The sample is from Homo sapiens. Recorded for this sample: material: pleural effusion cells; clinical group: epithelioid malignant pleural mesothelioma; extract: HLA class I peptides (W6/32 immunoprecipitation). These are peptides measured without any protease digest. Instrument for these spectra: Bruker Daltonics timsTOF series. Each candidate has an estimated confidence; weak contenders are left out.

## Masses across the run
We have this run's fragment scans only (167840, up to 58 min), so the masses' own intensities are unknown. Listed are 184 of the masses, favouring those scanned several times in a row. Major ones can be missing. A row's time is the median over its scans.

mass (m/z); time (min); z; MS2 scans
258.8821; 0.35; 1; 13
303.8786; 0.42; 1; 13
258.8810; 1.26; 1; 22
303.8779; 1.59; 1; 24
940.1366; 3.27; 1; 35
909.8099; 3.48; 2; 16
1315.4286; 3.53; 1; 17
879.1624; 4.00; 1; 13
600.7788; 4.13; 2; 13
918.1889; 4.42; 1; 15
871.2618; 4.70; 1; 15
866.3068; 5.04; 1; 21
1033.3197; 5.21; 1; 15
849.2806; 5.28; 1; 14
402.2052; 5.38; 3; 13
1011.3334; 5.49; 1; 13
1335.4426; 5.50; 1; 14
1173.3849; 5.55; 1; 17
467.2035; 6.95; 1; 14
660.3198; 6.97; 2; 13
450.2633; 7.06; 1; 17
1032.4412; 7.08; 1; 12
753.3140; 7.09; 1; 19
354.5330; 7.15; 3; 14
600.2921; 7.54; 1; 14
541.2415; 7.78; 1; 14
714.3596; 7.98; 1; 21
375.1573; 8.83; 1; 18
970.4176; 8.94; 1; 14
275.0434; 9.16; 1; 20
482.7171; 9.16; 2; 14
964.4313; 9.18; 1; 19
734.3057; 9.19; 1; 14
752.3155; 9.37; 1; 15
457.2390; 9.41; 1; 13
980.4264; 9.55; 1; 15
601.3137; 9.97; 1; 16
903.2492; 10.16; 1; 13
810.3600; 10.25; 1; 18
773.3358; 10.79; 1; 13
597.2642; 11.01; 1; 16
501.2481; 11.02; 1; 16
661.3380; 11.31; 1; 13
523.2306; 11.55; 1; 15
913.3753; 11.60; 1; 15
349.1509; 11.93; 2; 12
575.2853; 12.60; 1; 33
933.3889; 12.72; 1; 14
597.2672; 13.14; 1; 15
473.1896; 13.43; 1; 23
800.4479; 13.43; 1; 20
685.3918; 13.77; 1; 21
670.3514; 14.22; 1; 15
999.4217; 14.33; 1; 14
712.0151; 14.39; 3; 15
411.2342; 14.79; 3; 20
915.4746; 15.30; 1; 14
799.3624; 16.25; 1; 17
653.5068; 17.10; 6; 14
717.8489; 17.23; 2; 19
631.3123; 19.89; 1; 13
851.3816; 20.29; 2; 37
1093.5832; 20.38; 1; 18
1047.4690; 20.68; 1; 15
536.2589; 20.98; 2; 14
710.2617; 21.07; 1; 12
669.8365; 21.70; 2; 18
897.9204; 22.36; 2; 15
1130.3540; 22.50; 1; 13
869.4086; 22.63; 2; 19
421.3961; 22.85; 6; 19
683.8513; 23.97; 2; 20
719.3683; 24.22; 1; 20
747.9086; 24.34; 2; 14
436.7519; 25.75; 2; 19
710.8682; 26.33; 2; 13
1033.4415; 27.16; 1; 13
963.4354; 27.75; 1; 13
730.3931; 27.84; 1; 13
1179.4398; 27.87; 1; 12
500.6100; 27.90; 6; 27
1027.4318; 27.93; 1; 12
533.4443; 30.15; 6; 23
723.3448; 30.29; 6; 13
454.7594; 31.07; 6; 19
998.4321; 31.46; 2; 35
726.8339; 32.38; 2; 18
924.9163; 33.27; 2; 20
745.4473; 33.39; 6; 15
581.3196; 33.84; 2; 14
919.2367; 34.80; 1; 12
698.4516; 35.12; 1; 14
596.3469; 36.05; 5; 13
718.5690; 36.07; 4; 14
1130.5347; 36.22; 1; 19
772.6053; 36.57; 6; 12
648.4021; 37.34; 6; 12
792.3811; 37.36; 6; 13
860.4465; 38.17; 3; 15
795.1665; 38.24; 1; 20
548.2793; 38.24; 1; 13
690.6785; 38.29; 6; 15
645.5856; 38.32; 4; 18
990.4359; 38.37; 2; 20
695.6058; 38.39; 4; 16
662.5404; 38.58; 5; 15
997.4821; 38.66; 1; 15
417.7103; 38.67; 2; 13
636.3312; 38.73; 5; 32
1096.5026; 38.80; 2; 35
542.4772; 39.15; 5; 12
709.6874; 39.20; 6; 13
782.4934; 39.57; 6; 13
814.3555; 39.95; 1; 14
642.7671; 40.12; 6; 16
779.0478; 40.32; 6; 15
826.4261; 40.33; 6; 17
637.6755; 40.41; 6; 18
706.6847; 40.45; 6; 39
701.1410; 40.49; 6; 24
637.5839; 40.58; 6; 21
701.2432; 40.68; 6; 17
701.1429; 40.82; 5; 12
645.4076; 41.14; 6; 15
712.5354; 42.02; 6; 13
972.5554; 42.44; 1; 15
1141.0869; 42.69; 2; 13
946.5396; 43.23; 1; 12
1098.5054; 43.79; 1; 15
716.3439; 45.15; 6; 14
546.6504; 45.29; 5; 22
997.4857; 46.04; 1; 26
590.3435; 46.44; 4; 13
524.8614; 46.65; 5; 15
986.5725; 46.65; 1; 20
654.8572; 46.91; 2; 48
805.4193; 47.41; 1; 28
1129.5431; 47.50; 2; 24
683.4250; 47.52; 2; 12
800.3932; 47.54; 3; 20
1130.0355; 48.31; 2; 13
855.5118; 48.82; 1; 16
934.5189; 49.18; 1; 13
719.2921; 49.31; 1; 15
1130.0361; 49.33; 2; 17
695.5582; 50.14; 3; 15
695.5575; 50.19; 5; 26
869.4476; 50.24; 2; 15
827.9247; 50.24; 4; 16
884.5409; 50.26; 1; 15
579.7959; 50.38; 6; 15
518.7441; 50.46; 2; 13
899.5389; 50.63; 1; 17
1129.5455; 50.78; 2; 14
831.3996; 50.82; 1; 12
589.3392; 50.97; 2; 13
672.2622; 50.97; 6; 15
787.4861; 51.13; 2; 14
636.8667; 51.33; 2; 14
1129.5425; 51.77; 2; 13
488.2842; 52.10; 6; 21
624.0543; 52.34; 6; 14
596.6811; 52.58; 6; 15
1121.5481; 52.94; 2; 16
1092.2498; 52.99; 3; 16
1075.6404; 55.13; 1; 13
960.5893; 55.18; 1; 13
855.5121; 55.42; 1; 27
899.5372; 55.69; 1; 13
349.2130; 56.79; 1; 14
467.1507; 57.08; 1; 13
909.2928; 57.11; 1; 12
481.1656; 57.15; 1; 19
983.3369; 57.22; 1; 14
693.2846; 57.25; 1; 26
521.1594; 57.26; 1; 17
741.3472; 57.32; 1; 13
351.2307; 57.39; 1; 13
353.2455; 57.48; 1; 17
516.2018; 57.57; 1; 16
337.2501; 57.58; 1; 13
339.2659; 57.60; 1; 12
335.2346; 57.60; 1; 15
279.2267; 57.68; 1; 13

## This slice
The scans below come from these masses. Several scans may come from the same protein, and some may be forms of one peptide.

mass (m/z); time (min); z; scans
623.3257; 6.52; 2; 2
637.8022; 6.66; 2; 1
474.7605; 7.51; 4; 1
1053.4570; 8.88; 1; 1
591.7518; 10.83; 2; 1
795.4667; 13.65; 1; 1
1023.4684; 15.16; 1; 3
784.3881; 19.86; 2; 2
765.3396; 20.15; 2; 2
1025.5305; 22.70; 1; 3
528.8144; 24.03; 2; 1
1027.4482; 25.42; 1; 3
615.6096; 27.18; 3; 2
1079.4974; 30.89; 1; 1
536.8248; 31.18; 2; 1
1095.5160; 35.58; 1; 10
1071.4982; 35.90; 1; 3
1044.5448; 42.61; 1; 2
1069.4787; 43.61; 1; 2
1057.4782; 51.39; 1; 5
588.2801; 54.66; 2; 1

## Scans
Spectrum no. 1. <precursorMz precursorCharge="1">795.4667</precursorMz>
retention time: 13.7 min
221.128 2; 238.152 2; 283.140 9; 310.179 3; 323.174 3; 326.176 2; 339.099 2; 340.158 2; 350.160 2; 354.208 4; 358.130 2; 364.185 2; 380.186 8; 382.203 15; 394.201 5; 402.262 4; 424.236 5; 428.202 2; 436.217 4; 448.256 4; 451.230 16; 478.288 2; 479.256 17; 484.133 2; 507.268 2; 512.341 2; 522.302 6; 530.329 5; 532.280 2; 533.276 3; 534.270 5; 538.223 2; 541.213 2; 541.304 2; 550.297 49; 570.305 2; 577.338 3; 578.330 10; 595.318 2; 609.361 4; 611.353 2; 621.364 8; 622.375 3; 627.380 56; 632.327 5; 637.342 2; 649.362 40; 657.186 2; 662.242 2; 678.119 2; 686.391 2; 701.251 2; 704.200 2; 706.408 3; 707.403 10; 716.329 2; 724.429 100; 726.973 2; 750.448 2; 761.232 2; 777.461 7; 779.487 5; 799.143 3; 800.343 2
Sequence: APPQGVVK
Confidence in the match: 0.98
From: Zinc finger and BTB domain-containing protein 12 (ZBTB12, Q9Y330)
Peak annotations: 238.152: a3; 283.140: internal-PQG; 323.174: internal-PPQ; 380.186: internal-PPQG; 382.203: internal-PQGV; 394.201: b4; 402.262: y4; 451.230: b5; 479.256: internal-PPQGV; 522.302: a6; 530.329: y5; 532.280: b6-H2O; 533.276: b6-NH3; 550.297: b6; 578.330: internal-PPQGVV; 621.364: a7; 622.375: a7 M+1; 627.380: y6; 632.327: b7-NH3; 649.362: b7; 707.403: y7-NH3; 724.429: y7; 777.461: parent-H2O

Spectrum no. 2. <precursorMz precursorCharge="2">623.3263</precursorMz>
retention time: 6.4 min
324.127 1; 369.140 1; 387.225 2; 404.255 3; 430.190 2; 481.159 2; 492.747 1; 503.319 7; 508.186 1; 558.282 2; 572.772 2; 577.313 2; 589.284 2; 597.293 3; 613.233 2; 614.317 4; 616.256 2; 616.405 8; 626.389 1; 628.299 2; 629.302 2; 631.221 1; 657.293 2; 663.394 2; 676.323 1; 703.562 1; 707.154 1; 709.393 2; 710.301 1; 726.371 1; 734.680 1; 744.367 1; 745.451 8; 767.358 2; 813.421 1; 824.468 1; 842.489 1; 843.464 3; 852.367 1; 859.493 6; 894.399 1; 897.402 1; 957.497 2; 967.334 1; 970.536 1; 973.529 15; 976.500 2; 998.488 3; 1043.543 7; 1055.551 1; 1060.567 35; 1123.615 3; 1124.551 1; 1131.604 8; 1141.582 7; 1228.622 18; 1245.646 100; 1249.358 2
Sequence: NASNNELVRTK
Confidence in the match: 0.99
From: Small ribosomal subunit protein eS8 (RPS8, P62241)
Peak annotations: 369.140: b4-H2O; 387.225: y3-NH3; 404.255: y3; 503.319: y4; 613.233: b6-NH3; 614.317: parent-H2O^2; 616.405: y5; 745.451: y6; 842.489: y7-NH3; 859.493: y7; 973.529: y8; 998.488: b9; 1043.543: y9-NH3; 1060.567: y9; 1131.604: y10; 1245.646: parent

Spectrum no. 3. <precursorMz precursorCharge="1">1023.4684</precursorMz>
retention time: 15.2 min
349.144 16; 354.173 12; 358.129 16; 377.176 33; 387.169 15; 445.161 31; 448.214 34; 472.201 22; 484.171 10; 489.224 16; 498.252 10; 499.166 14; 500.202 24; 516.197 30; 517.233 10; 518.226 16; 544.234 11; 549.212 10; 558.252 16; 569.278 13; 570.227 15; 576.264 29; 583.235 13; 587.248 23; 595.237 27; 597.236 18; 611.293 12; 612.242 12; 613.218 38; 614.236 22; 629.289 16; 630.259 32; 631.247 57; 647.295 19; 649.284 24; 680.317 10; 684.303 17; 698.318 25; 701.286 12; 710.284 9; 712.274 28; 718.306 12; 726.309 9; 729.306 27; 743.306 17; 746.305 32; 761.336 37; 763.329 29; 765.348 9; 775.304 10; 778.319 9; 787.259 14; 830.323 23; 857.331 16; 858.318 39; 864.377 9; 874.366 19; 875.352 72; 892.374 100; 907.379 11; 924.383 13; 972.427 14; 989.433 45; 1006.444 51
Sequence: VYNASNNEL
Confidence in the match: 0.99
From: Small ribosomal subunit protein eS8 (RPS8, P62241)
Peak annotations: 349.144: internal-YNA; 358.129: internal-NNE; 377.176: b3; 445.161: internal-SNNE; 448.214: b4; 472.201: y4-NH3; 489.224: y4; 517.233: b5-H2O; 518.226: b5-NH3; 558.252: y5-H2O; 576.264: y5; 629.289: y6-H2O; 630.259: y6-NH3; 647.295: y6; 649.284: b6; 743.306: y7-H2O; 746.305: b7-NH3; 761.336: y7; 763.329: b7; 864.377: a8; 874.366: b8-H2O; 875.352: b8-NH3; 892.374: b8; 907.379: y8-NH3; 924.383: y8; 1006.444: parent-NH3

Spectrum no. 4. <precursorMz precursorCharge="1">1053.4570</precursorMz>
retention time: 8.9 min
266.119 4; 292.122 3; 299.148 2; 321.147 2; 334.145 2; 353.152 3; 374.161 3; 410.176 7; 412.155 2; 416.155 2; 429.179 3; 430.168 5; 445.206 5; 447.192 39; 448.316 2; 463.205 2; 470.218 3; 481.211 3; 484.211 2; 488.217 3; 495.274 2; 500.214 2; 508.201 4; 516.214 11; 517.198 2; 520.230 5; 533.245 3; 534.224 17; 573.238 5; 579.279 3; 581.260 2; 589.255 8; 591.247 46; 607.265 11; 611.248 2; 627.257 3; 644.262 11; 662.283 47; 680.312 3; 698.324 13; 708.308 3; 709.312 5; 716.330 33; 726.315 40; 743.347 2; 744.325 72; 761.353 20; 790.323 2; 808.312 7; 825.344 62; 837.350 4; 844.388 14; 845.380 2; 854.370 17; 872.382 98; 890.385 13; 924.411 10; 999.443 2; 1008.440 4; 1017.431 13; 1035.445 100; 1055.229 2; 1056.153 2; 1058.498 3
Sequence: EVYAGSHQY
Confidence in the match: 0.99
From: Golgi resident protein GCP60 (ACBD3, Q9H3P7)
Peak annotations: 266.119: internal-HQ; 292.122: y2-H2O; 353.152: internal-SHQ; 410.176: internal-GSHQ; 429.179: y3-H2O; 445.206: b4-H2O; 447.192: y3; 516.214: y4-H2O; 517.198: y4-NH3; 520.230: b5; 534.224: y4; 573.238: y5-H2O; 579.279: a6; 589.255: b6-H2O; 591.247: y5; 607.265: b6; 662.283: y6; 716.330: a7; 726.315: b7-H2O; 744.325: b7; 808.312: y7-NH3; 825.344: y7; 844.388: a8; 845.380: a8 M+1; 854.370: b8-H2O; 872.382: b8; 924.411: y8; 1035.445: parent-H2O

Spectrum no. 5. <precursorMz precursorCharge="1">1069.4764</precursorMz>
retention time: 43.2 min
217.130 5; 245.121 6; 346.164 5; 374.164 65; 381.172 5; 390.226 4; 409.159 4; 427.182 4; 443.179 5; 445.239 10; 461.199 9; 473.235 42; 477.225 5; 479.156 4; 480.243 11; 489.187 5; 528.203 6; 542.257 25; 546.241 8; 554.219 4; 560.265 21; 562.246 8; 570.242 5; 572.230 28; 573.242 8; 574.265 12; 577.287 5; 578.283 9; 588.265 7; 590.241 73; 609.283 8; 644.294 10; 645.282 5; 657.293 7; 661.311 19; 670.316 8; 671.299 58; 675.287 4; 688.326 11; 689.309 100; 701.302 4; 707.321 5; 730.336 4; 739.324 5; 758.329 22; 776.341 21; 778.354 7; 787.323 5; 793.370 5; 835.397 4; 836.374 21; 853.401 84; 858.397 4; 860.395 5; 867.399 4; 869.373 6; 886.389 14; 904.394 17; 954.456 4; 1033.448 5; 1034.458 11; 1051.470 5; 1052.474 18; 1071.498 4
Sequence: DTPFEVSQF
Confidence in the match: 0.99
From: Translin-associated protein X (TSNAX, Q99598)
Peak annotations: 374.164: internal-PFE; 381.172: y3; 461.199: b4; 473.235: internal-PFEV; 480.243: y4; 560.265: internal-PFEVS; 562.246: a5; 572.230: b5-H2O; 573.242: b5-H2O M+1; 590.241: b5; 609.283: y5; 661.311: a6; 671.299: b6-H2O; 688.326: internal-PFEVSQ; 689.309: b6; 739.324: y6-NH3; 758.329: b7-H2O; 776.341: b7; 835.397: y7-H2O; 836.374: y7-NH3; 853.401: y7; 886.389: b8-H2O; 904.394: b8; 954.456: y8; 1051.470: parent-H2O

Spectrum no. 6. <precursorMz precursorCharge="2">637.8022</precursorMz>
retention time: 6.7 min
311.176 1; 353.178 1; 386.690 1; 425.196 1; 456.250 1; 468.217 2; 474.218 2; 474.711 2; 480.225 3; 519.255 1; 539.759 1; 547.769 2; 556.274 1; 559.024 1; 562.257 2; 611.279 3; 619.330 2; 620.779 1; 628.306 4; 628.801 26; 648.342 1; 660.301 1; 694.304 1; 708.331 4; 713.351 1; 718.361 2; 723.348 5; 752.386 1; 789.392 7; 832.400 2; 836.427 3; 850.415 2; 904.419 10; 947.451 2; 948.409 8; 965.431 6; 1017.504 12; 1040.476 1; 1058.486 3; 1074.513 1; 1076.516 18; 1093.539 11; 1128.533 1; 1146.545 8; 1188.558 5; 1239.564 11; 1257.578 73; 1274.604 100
Sequence: QELDARHDKY
Confidence in the match: 0.99
From: Translin-associated protein X (TSNAX, Q99598)
Peak annotations: 353.178: b3-H2O; 386.690: y6-NH3^2; 425.196: y3; 456.250: internal-LDAR; 474.218: b8-H2O^2; 474.711: b8-NH3^2; 480.225: internal-DARH; 562.257: y4; 628.801: parent-H2O^2; 713.351: b6; 718.361: y5; 789.392: y6; 832.400: b7-H2O; 850.415: b7; 904.419: y7; 948.409: b8-NH3; 965.431: b8; 1017.504: y8; 1093.539: b9; 1128.533: y9-H2O; 1146.545: y9; 1274.604: parent

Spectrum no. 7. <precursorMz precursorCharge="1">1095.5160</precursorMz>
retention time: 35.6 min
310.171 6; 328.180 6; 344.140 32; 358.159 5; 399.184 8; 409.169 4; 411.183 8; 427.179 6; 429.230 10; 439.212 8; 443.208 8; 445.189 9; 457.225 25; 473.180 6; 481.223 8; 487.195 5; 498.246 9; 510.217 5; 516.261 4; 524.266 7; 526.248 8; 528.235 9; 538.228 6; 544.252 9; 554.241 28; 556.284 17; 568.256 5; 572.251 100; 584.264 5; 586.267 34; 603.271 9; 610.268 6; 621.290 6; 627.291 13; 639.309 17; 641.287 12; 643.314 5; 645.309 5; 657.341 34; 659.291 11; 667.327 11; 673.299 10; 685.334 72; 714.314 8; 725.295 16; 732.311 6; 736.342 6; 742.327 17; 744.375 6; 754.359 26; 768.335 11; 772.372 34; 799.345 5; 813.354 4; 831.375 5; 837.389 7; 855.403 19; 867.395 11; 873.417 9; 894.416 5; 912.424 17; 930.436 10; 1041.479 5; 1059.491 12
Sequence: EVVEDISTGF
Confidence in the match: 0.99
From: Tyrosine-protein kinase ITK/TSK (ITK, Q08881)
Peak annotations: 328.180: b3; 344.140: internal-VED; 358.159: internal-EDI; 411.183: y4; 429.230: a4; 443.208: internal-VVED; 445.189: internal-EDIS; 457.225: b4; 524.266: y5; 544.252: a5; 554.241: b5-H2O; 572.251: b5; 621.290: y6-H2O; 657.341: a6; 667.327: b6-H2O; 685.334: b6; 744.375: a7; 754.359: b7-H2O; 768.335: y7; 772.372: b7; 855.403: b8-H2O; 867.395: y8; 873.417: b8; 912.424: b9-H2O; 930.436: b9

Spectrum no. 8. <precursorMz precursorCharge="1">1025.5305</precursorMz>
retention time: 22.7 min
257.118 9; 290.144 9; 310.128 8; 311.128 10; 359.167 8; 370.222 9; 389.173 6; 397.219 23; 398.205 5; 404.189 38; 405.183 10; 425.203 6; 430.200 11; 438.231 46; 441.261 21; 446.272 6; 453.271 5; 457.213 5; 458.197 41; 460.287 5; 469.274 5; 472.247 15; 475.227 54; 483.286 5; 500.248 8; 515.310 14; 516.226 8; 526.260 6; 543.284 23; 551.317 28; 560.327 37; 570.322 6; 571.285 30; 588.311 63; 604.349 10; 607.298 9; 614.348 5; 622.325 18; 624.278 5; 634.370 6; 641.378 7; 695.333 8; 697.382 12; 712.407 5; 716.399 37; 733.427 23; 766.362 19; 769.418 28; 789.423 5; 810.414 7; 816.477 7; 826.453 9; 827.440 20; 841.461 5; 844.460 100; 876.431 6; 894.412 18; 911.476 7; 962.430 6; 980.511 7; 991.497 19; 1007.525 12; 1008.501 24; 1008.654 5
Sequence: NAAFALKQY
Confidence in the match: 0.99
From: AT-rich interactive domain-containing protein 2 (ARID2, Q68CP9)
Peak annotations: 257.118: b3; 290.144: internal-AAF; 404.189: b4; 438.231: y3; 457.213: b5-H2O; 458.197: b5-NH3; 460.287: internal-FALK; 475.227: b5; 551.317: y4; 571.285: b6-NH3; 588.311: b6; 716.399: b7; 769.418: y6; 816.477: a8; 826.453: b8-H2O; 827.440: b8-NH3; 844.460: b8; 911.476: y8; 1007.525: parent-H2O; 1008.501: parent-NH3

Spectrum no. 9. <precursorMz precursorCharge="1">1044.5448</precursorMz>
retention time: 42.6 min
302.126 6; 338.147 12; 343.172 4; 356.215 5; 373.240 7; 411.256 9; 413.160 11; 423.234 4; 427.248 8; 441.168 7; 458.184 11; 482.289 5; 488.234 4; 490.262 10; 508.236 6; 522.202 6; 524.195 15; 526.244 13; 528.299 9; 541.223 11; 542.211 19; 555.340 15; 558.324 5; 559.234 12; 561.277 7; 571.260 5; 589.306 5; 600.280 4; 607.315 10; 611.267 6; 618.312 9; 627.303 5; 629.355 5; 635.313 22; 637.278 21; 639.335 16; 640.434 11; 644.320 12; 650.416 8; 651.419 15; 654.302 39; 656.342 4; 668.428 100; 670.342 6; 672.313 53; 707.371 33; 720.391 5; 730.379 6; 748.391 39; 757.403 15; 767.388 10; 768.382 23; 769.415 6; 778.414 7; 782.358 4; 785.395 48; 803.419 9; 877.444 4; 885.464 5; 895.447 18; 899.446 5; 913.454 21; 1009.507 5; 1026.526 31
Sequence: QEAETLIQI
Confidence in the match: 0.99
From: Integrator complex subunit 9 (INTS9, Q9NV88)
Peak annotations: 373.240: y3; 458.184: b4; 541.223: b5-H2O; 559.234: b5; 644.320: a6; 654.302: b6-H2O; 672.313: b6; 757.403: a7; 767.388: b7-H2O; 785.395: b7; 885.464: a8; 895.447: b8-H2O; 913.454: b8
Likely interfering peptide: ELIAKIPNF, 1+, precursor 1044.61. Ions: 356.215: b3; 427.248: b4; 490.262: y4; 555.340: b5; 668.428: b6

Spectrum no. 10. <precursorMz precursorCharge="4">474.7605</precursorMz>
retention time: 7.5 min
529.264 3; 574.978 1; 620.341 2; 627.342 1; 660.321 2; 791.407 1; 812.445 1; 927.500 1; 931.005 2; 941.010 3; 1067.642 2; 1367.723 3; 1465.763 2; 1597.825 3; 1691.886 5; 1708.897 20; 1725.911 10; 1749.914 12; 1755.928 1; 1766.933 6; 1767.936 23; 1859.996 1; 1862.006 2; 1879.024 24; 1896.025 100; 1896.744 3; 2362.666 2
Sequence: GISRDNWHKRRKTGGK
Confidence in the match: 0.90
From: Small ribosomal subunit protein eS8 (RPS8, P62241)
Peak annotations: 529.264: b5; 1067.642: y9; 1465.763: y12-NH3; 1708.897: y14-NH3; 1725.911: y14; 1749.914: b15; 1896.025: parent

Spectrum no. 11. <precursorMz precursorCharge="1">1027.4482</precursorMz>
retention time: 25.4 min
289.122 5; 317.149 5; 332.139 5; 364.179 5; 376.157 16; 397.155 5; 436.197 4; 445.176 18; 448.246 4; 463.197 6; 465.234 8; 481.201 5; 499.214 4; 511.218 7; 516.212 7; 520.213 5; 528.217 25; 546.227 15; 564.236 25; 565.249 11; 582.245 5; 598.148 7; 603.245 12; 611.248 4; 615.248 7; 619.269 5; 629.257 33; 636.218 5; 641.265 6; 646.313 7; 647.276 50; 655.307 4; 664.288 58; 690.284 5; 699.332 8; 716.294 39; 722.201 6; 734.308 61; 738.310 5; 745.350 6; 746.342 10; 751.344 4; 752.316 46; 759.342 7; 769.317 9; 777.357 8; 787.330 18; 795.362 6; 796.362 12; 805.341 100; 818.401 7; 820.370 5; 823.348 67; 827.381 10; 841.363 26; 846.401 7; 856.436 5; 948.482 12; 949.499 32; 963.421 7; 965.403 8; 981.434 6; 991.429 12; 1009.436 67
Sequence: CIFTASEAW
Confidence in the match: 0.99
From: Endoplasmic reticulum-Golgi intermediate compartment protein 1 (ERGIC1, Q969X5)
Peak annotations: 364.179: b3; 465.234: b4; 664.288: y6; 734.308: b7-H2O; 752.316: b7; 795.362: a8; 805.341: b8-H2O; 823.348: b8; 1009.436: parent-H2O

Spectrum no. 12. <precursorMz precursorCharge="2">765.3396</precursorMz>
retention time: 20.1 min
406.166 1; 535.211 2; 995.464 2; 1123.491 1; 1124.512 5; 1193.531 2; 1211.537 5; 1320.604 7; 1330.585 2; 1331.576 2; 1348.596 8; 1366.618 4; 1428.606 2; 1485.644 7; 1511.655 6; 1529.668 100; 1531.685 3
Sequence: TPYRQWYESHY
Confidence in the match: 0.99
From: Small ribosomal subunit protein eS8 (RPS8, P62241)
Peak annotations: 406.166: y3; 535.211: y4; 995.464: b7; 1124.512: b8; 1193.531: b9-H2O; 1211.537: b9; 1320.604: a10; 1330.585: b10-H2O; 1331.576: y9; 1348.596: b10; 1428.606: y10; 1529.668: parent

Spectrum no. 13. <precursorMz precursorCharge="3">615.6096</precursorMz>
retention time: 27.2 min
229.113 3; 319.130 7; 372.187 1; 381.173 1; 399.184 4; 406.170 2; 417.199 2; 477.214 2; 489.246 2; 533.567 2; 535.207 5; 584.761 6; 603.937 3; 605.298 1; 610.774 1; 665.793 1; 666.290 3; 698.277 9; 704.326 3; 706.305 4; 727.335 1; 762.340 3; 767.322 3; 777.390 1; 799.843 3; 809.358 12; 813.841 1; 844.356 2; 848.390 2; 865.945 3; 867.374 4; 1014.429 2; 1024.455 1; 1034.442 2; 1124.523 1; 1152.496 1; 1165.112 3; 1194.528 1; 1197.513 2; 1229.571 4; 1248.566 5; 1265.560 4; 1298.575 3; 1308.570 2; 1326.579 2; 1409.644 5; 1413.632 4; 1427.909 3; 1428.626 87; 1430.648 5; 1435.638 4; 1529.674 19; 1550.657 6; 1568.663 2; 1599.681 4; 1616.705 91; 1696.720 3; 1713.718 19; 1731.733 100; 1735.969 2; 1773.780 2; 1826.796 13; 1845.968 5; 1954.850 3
Compared with scan 12, this peptide measures about 315.14 Da heavier. Shared peaks include scan 12's y3, y4 and y10.
Sequence: IDSTPYRQWYESHY
Confidence in the match: 0.99
From: Small ribosomal subunit protein eS8 (RPS8, P62241)
Peak annotations: 229.113: b2; 399.184: b4-H2O; 406.170: y3; 417.199: b4; 535.207: y4; 584.761: y8^2; 666.290: y9^2; 698.277: y5; 706.305: y10-NH3^2; 799.843: y12-H2O^2; 1428.626: y10; 1529.674: y11; 1599.681: y12-NH3; 1616.705: y12; 1713.718: y13-H2O; 1731.733: y13

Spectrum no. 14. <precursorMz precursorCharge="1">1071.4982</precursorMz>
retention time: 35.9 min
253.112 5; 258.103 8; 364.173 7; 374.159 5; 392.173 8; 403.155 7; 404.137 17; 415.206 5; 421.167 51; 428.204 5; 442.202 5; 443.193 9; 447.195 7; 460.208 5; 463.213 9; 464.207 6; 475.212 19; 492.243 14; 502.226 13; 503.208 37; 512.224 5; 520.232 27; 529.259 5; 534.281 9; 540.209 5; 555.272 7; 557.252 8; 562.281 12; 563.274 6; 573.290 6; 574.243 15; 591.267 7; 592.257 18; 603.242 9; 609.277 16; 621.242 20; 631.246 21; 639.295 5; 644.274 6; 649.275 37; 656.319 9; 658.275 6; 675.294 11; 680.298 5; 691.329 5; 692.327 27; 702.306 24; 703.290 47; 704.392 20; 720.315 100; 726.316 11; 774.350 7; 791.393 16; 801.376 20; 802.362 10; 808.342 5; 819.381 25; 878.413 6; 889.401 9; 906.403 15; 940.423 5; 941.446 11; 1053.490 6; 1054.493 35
Sequence: QEYVEAVSF
Confidence in the match: 0.99
From: Translin-associated protein X (TSNAX, Q99598)
Peak annotations: 253.112: y2; 258.103: b2; 392.173: internal-EYV; 421.167: b3; 463.213: internal-YVEA; 492.243: a4; 502.226: b4-H2O; 503.208: b4-NH3; 520.232: b4; 631.246: b5-H2O; 649.275: b5; 702.306: b6-H2O; 703.290: b6-NH3; 720.315: b6; 791.393: a7; 801.376: b7-H2O; 802.362: b7-NH3; 819.381: b7; 878.413: a8; 889.401: b8-NH3; 906.403: b8; 1053.490: parent-H2O

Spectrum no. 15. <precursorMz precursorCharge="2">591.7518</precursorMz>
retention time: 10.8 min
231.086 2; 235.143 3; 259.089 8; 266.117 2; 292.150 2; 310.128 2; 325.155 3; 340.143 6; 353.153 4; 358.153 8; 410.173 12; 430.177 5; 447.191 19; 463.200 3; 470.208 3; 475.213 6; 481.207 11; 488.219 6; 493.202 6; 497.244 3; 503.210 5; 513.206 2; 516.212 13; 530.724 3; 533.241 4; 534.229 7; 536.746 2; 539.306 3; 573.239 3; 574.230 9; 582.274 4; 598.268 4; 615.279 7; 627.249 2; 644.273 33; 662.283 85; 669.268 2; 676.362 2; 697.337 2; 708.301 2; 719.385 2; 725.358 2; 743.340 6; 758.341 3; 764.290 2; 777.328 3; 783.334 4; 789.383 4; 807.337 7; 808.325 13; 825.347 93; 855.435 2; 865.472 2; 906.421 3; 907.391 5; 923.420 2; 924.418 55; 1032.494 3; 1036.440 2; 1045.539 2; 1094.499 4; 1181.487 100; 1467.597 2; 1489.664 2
Relative to scan 4, this peptide measures about 129.04 Da heavier. Shared peaks include scan 4's y3, y4, y6, y7 and y8.
Sequence: EEVYAGSHQY
Confidence in the match: 0.99
From: Golgi resident protein GCP60 (ACBD3, Q9H3P7)
Peak annotations: 231.086: a2; 259.089: b2; 266.117: internal-HQ; 310.128: y2; 340.143: b3-H2O; 353.153: internal-SHQ; 358.153: b3; 410.173: internal-GSHQ; 430.177: y3-NH3; 447.191: y3; 503.210: b4-H2O; 516.212: y4-H2O; 534.229: y4; 573.239: y5-H2O; 574.230: b5-H2O; 644.273: y6-H2O; 662.283: y6; 807.337: y7-H2O; 808.325: y7-NH3; 825.347: y7; 906.421: y8-H2O; 907.391: y8-NH3; 924.418: y8; 1036.440: y9-NH3

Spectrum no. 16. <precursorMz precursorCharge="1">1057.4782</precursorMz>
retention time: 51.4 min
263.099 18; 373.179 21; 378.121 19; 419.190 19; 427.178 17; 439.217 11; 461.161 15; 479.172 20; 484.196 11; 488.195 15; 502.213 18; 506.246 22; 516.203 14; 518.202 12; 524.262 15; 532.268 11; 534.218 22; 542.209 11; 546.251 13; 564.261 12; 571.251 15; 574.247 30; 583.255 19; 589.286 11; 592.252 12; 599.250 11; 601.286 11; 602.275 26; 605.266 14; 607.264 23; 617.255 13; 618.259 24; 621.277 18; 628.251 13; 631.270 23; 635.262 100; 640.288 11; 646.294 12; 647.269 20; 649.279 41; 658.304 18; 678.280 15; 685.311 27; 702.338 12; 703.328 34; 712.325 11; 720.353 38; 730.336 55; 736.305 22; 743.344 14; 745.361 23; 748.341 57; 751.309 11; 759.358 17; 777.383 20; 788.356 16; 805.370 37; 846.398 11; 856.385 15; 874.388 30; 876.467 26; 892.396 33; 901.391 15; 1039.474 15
Sequence: GVFDDTLGSF
Confidence in the match: 0.99
From: AT-rich interactive domain-containing protein 2 (ARID2, Q68CP9)
Peak annotations: 378.121: internal-FDD; 419.190: b4; 479.172: internal-FDDT; 506.246: y5-H2O; 516.203: b5-H2O; 524.262: y5; 534.218: b5; 607.264: a6; 617.255: b6-H2O; 621.277: y6-H2O; 635.262: b6; 720.353: a7; 730.336: b7-H2O; 736.305: y7-H2O; 748.341: b7; 777.383: a8; 805.370: b8; 874.388: b9-H2O; 892.396: b9; 901.391: y8; 1039.474: parent-H2O

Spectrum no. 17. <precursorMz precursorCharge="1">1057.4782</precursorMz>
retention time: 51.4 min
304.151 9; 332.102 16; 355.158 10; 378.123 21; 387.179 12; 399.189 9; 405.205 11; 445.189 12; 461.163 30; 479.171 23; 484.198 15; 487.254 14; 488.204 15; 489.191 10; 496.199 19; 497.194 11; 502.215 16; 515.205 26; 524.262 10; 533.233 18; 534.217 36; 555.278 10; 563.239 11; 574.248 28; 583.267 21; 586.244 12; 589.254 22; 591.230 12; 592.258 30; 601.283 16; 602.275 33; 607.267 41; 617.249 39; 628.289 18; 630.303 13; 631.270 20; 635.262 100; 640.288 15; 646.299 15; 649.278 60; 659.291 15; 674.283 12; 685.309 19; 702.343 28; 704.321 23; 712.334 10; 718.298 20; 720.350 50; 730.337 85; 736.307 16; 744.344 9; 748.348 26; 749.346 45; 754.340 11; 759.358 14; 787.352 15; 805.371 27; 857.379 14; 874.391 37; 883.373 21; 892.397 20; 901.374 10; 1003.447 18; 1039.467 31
The same precursor as scan 16 and at about the same time. Recurring here: that scan's b5, b6, b7, b8, b9, y5 and y8.
Sequence: GVFDDTLGSF
Confidence in the match: 0.99
From: AT-rich interactive domain-containing protein 2 (ARID2, Q68CP9)
Peak annotations: 332.102: internal-DDT; 378.123: internal-FDD; 387.179: internal-DTLG; 405.205: y4-H2O; 445.189: internal-DDTL; 479.171: internal-FDDT; 524.262: y5; 534.217: b5; 607.267: a6; 617.249: b6-H2O; 635.262: b6; 720.350: a7; 730.337: b7-H2O; 736.307: y7-H2O; 748.348: b7; 787.352: b8-H2O; 805.371: b8; 874.391: b9-H2O; 883.373: y8-H2O; 892.397: b9; 901.374: y8; 1039.467: parent-H2O

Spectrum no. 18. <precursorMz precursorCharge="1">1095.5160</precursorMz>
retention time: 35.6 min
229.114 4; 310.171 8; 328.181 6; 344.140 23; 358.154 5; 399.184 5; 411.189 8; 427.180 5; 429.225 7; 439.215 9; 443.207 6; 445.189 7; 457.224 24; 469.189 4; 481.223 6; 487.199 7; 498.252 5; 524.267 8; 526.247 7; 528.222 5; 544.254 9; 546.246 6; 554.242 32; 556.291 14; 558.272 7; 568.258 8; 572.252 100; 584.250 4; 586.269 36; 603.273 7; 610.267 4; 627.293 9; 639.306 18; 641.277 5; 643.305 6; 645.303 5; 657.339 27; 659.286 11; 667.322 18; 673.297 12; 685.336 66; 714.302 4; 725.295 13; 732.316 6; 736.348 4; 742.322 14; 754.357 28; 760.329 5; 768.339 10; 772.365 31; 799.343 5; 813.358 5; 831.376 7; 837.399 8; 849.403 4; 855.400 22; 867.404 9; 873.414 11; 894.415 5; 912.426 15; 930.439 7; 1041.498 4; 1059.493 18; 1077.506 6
Same precursor as scan 7 and at about the same time. Shared peaks include that scan's b6, b7, b8, b9, y4, y5, y7 and y8.
Sequence: EVVEDISTGF
Confidence in the match: 0.99
From: Tyrosine-protein kinase ITK/TSK (ITK, Q08881)
Peak annotations: 229.114: b2; 328.181: b3; 344.140: internal-VED; 358.154: internal-EDI; 411.189: y4; 429.225: a4; 443.207: internal-VVED; 445.189: internal-EDIS; 457.224: b4; 524.267: y5; 544.254: a5; 554.242: b5-H2O; 572.252: b5; 639.306: y6; 657.339: a6; 667.322: b6-H2O; 685.336: b6; 754.357: b7-H2O; 768.339: y7; 772.365: b7; 849.403: y8-H2O; 855.400: b8-H2O; 867.404: y8; 873.414: b8; 912.426: b9-H2O; 930.439: b9; 1077.506: parent-H2O

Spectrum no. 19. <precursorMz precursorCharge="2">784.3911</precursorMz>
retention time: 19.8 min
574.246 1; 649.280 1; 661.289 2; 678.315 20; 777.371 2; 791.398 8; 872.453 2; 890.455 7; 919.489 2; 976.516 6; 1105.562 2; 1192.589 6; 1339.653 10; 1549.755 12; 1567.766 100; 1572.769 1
Sequence: EVFSEGKIPYENR
Confidence in the match: 0.99
From: Tyrosine-protein kinase ITK/TSK (ITK, Q08881)
Peak annotations: 574.246: b5-H2O; 649.280: b6; 661.289: y5-NH3; 678.315: y5; 777.371: b7; 791.398: y6; 872.453: b8-H2O; 890.455: b8; 919.489: y7; 976.516: y8; 1105.562: y9; 1192.589: y10; 1339.653: y11; 1567.766: parent

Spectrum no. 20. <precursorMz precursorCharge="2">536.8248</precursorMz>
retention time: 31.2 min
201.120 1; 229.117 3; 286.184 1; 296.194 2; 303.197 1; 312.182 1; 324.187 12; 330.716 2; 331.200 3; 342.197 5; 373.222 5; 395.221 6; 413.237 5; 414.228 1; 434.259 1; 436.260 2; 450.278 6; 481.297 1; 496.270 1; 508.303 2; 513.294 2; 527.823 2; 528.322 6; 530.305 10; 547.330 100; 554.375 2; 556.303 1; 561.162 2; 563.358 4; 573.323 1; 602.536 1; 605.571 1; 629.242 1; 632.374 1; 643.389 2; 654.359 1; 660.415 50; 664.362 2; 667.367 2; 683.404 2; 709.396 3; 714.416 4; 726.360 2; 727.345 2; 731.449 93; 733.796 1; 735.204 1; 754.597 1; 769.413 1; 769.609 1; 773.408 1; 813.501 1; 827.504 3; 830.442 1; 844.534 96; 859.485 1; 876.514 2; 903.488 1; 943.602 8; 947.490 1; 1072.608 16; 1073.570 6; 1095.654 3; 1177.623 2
Sequence: EVLALPFKR
Confidence in the match: 0.99
From: Integrator complex subunit 9 (INTS9, Q9NV88)
Peak annotations: 201.120: a2; 229.117: b2; 286.184: y2-NH3; 324.187: b3-H2O; 342.197: b3; 373.222: internal-PFK; 395.221: b4-H2O; 413.237: b4; 450.278: y3; 508.303: b5-H2O; 527.823: parent-H2O^2; 530.305: y4-NH3; 547.330: y4; 643.389: y5-NH3; 660.415: y5; 714.416: y6-NH3; 731.449: y6; 827.504: y7-NH3; 844.534: y7; 943.602: y8

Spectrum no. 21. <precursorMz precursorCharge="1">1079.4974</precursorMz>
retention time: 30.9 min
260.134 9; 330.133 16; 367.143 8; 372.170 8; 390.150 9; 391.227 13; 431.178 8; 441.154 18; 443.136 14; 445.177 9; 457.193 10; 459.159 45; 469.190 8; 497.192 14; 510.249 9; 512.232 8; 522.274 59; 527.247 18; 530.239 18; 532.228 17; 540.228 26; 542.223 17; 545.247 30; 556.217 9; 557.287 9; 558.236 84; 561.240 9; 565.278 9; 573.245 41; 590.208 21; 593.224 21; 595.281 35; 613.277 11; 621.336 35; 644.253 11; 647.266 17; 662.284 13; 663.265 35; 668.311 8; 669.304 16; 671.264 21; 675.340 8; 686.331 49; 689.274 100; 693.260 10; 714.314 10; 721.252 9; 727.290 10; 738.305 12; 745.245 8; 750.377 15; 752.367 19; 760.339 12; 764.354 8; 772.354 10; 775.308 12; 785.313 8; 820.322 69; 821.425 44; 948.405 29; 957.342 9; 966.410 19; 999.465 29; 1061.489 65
Sequence: EEAEVMMKL
Confidence in the match: 0.99
From: Tyrosine-protein kinase ITK/TSK (ITK, Q08881)
Peak annotations: 330.133: b3; 391.227: y3; 431.178: a4; 441.154: b4-H2O; 459.159: b4; 522.274: y4; 530.239: a5; 540.228: b5-H2O; 558.236: b5; 621.336: y5; 671.264: b6-H2O; 689.274: b6; 750.377: y6; 820.322: b7; 821.425: y7; 948.405: b8; 1061.489: parent-H2O

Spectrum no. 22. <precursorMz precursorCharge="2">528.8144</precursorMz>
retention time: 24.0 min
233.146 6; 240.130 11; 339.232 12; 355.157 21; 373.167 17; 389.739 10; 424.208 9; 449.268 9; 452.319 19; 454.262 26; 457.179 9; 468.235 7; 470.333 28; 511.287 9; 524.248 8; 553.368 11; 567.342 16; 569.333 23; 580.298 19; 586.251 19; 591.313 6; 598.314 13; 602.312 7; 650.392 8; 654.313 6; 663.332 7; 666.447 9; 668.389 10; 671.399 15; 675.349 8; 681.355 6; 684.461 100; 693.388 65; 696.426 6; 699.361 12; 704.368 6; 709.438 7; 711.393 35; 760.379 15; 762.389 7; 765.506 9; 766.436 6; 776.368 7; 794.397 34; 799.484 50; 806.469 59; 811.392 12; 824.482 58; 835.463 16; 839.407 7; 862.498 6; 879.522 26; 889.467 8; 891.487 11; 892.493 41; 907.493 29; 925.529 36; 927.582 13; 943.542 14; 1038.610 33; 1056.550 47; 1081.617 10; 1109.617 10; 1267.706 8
Sequence: EKDPKIITL
Confidence in the match: 0.99
From: AT-rich interactive domain-containing protein 2 (ARID2, Q68CP9)
Peak annotations: 233.146: y2; 240.130: b2-H2O; 339.232: internal-PKI; 355.157: b3-H2O; 373.167: b3; 452.319: internal-PKII; 454.262: b8-H2O^2; 553.368: internal-PKIIT; 580.298: b5-H2O; 598.314: b5; 666.447: y6-H2O; 684.461: y6; 693.388: b6-H2O; 711.393: b6; 799.484: y7; 806.469: b7-H2O; 824.482: b7; 925.529: b8; 927.582: y8

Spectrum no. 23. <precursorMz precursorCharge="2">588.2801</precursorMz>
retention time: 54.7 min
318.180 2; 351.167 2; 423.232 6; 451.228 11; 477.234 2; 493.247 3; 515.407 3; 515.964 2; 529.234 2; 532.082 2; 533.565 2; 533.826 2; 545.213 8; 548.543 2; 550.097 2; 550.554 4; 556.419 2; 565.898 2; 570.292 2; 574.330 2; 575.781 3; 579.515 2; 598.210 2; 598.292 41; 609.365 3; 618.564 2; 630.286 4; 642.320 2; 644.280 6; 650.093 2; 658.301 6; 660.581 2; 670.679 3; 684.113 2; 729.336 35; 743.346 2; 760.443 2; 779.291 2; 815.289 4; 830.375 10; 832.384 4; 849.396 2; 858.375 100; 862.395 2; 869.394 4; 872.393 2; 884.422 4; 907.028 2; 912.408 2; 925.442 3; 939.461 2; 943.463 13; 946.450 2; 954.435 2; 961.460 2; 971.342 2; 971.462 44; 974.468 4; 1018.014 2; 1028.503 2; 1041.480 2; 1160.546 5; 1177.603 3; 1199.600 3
Sequence: DVVHFMELW
Confidence in the match: 0.99
From: Integrator complex subunit 9 (INTS9, Q9NV88)
Peak annotations: 318.180: y2; 423.232: a4; 451.228: b4; 477.234: b8-H2O^2; 545.213: internal-HFME; 598.292: b5; 729.336: b6; 830.375: a7; 858.375: b7; 862.395: y6; 943.463: a8; 961.460: y7; 971.462: b8

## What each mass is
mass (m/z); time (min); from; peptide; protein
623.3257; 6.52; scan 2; NASNNELVRTK; RPS8
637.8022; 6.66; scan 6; QELDARHDKY; TSNAX
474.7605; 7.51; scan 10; GISRDNWHKRRKTGGK; RPS8
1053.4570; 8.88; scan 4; EVYAGSHQY; ACBD3
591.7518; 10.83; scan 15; EEVYAGSHQY; ACBD3
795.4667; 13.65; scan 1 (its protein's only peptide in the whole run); APPQGVVK; ZBTB12 (rests on one peptide)
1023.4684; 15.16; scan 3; VYNASNNEL; RPS8
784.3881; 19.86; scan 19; EVFSEGKIPYENR; ITK
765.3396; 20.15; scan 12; TPYRQWYESHY; RPS8
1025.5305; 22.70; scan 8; NAAFALKQY; ARID2
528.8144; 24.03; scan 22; EKDPKIITL; ARID2
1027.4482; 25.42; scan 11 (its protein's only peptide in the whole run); CIFTASEAW; ERGIC1 (rests on one peptide)
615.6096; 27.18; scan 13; IDSTPYRQWYESHY; RPS8
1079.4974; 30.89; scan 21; EEAEVMMKL; ITK
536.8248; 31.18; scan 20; EVLALPFKR; INTS9
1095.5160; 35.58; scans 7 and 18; EVVEDISTGF; ITK
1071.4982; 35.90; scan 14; QEYVEAVSF; TSNAX
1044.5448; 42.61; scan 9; QEAETLIQI; INTS9
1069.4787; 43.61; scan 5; DTPFEVSQF; TSNAX
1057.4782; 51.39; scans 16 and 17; GVFDDTLGSF; ARID2
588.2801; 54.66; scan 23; DVVHFMELW; INTS9

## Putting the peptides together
- Scans 2, 3, 10, 12 and 13: 5 peptides of Small ribosomal subunit protein eS8 (RPS8, P62241). These scans cover residues 2-17, 82-94 and 104-117 of its 208 residues.
- Scans 4 and 15: 2 peptides of Golgi resident protein GCP60 (ACBD3, Q9H3P7). These scans cover residues 489-498 of its 528 residues.
- Scans 5, 6 and 14: 3 peptides of Translin-associated protein X (TSNAX, Q99598). These scans cover residues 44-53, 125-133 and 212-220 of its 290 residues.
- Scans 7, 18, 19 and 21: 3 peptides of Tyrosine-protein kinase ITK/TSK (ITK, Q08881). These scans cover residues 405-413, 550-562 and 566-575 of its 620 residues.
- Scans 8, 16, 17 and 22: 3 peptides of AT-rich interactive domain-containing protein 2 (ARID2, Q68CP9). These scans cover residues 84-92, 194-202 and 208-217 of its 1835 residues.
- Scans 9, 20 and 23: 3 peptides of Integrator complex subunit 9 (INTS9, Q9NV88). These scans cover residues 404-412, 503-511 and 620-628 of its 658 residues.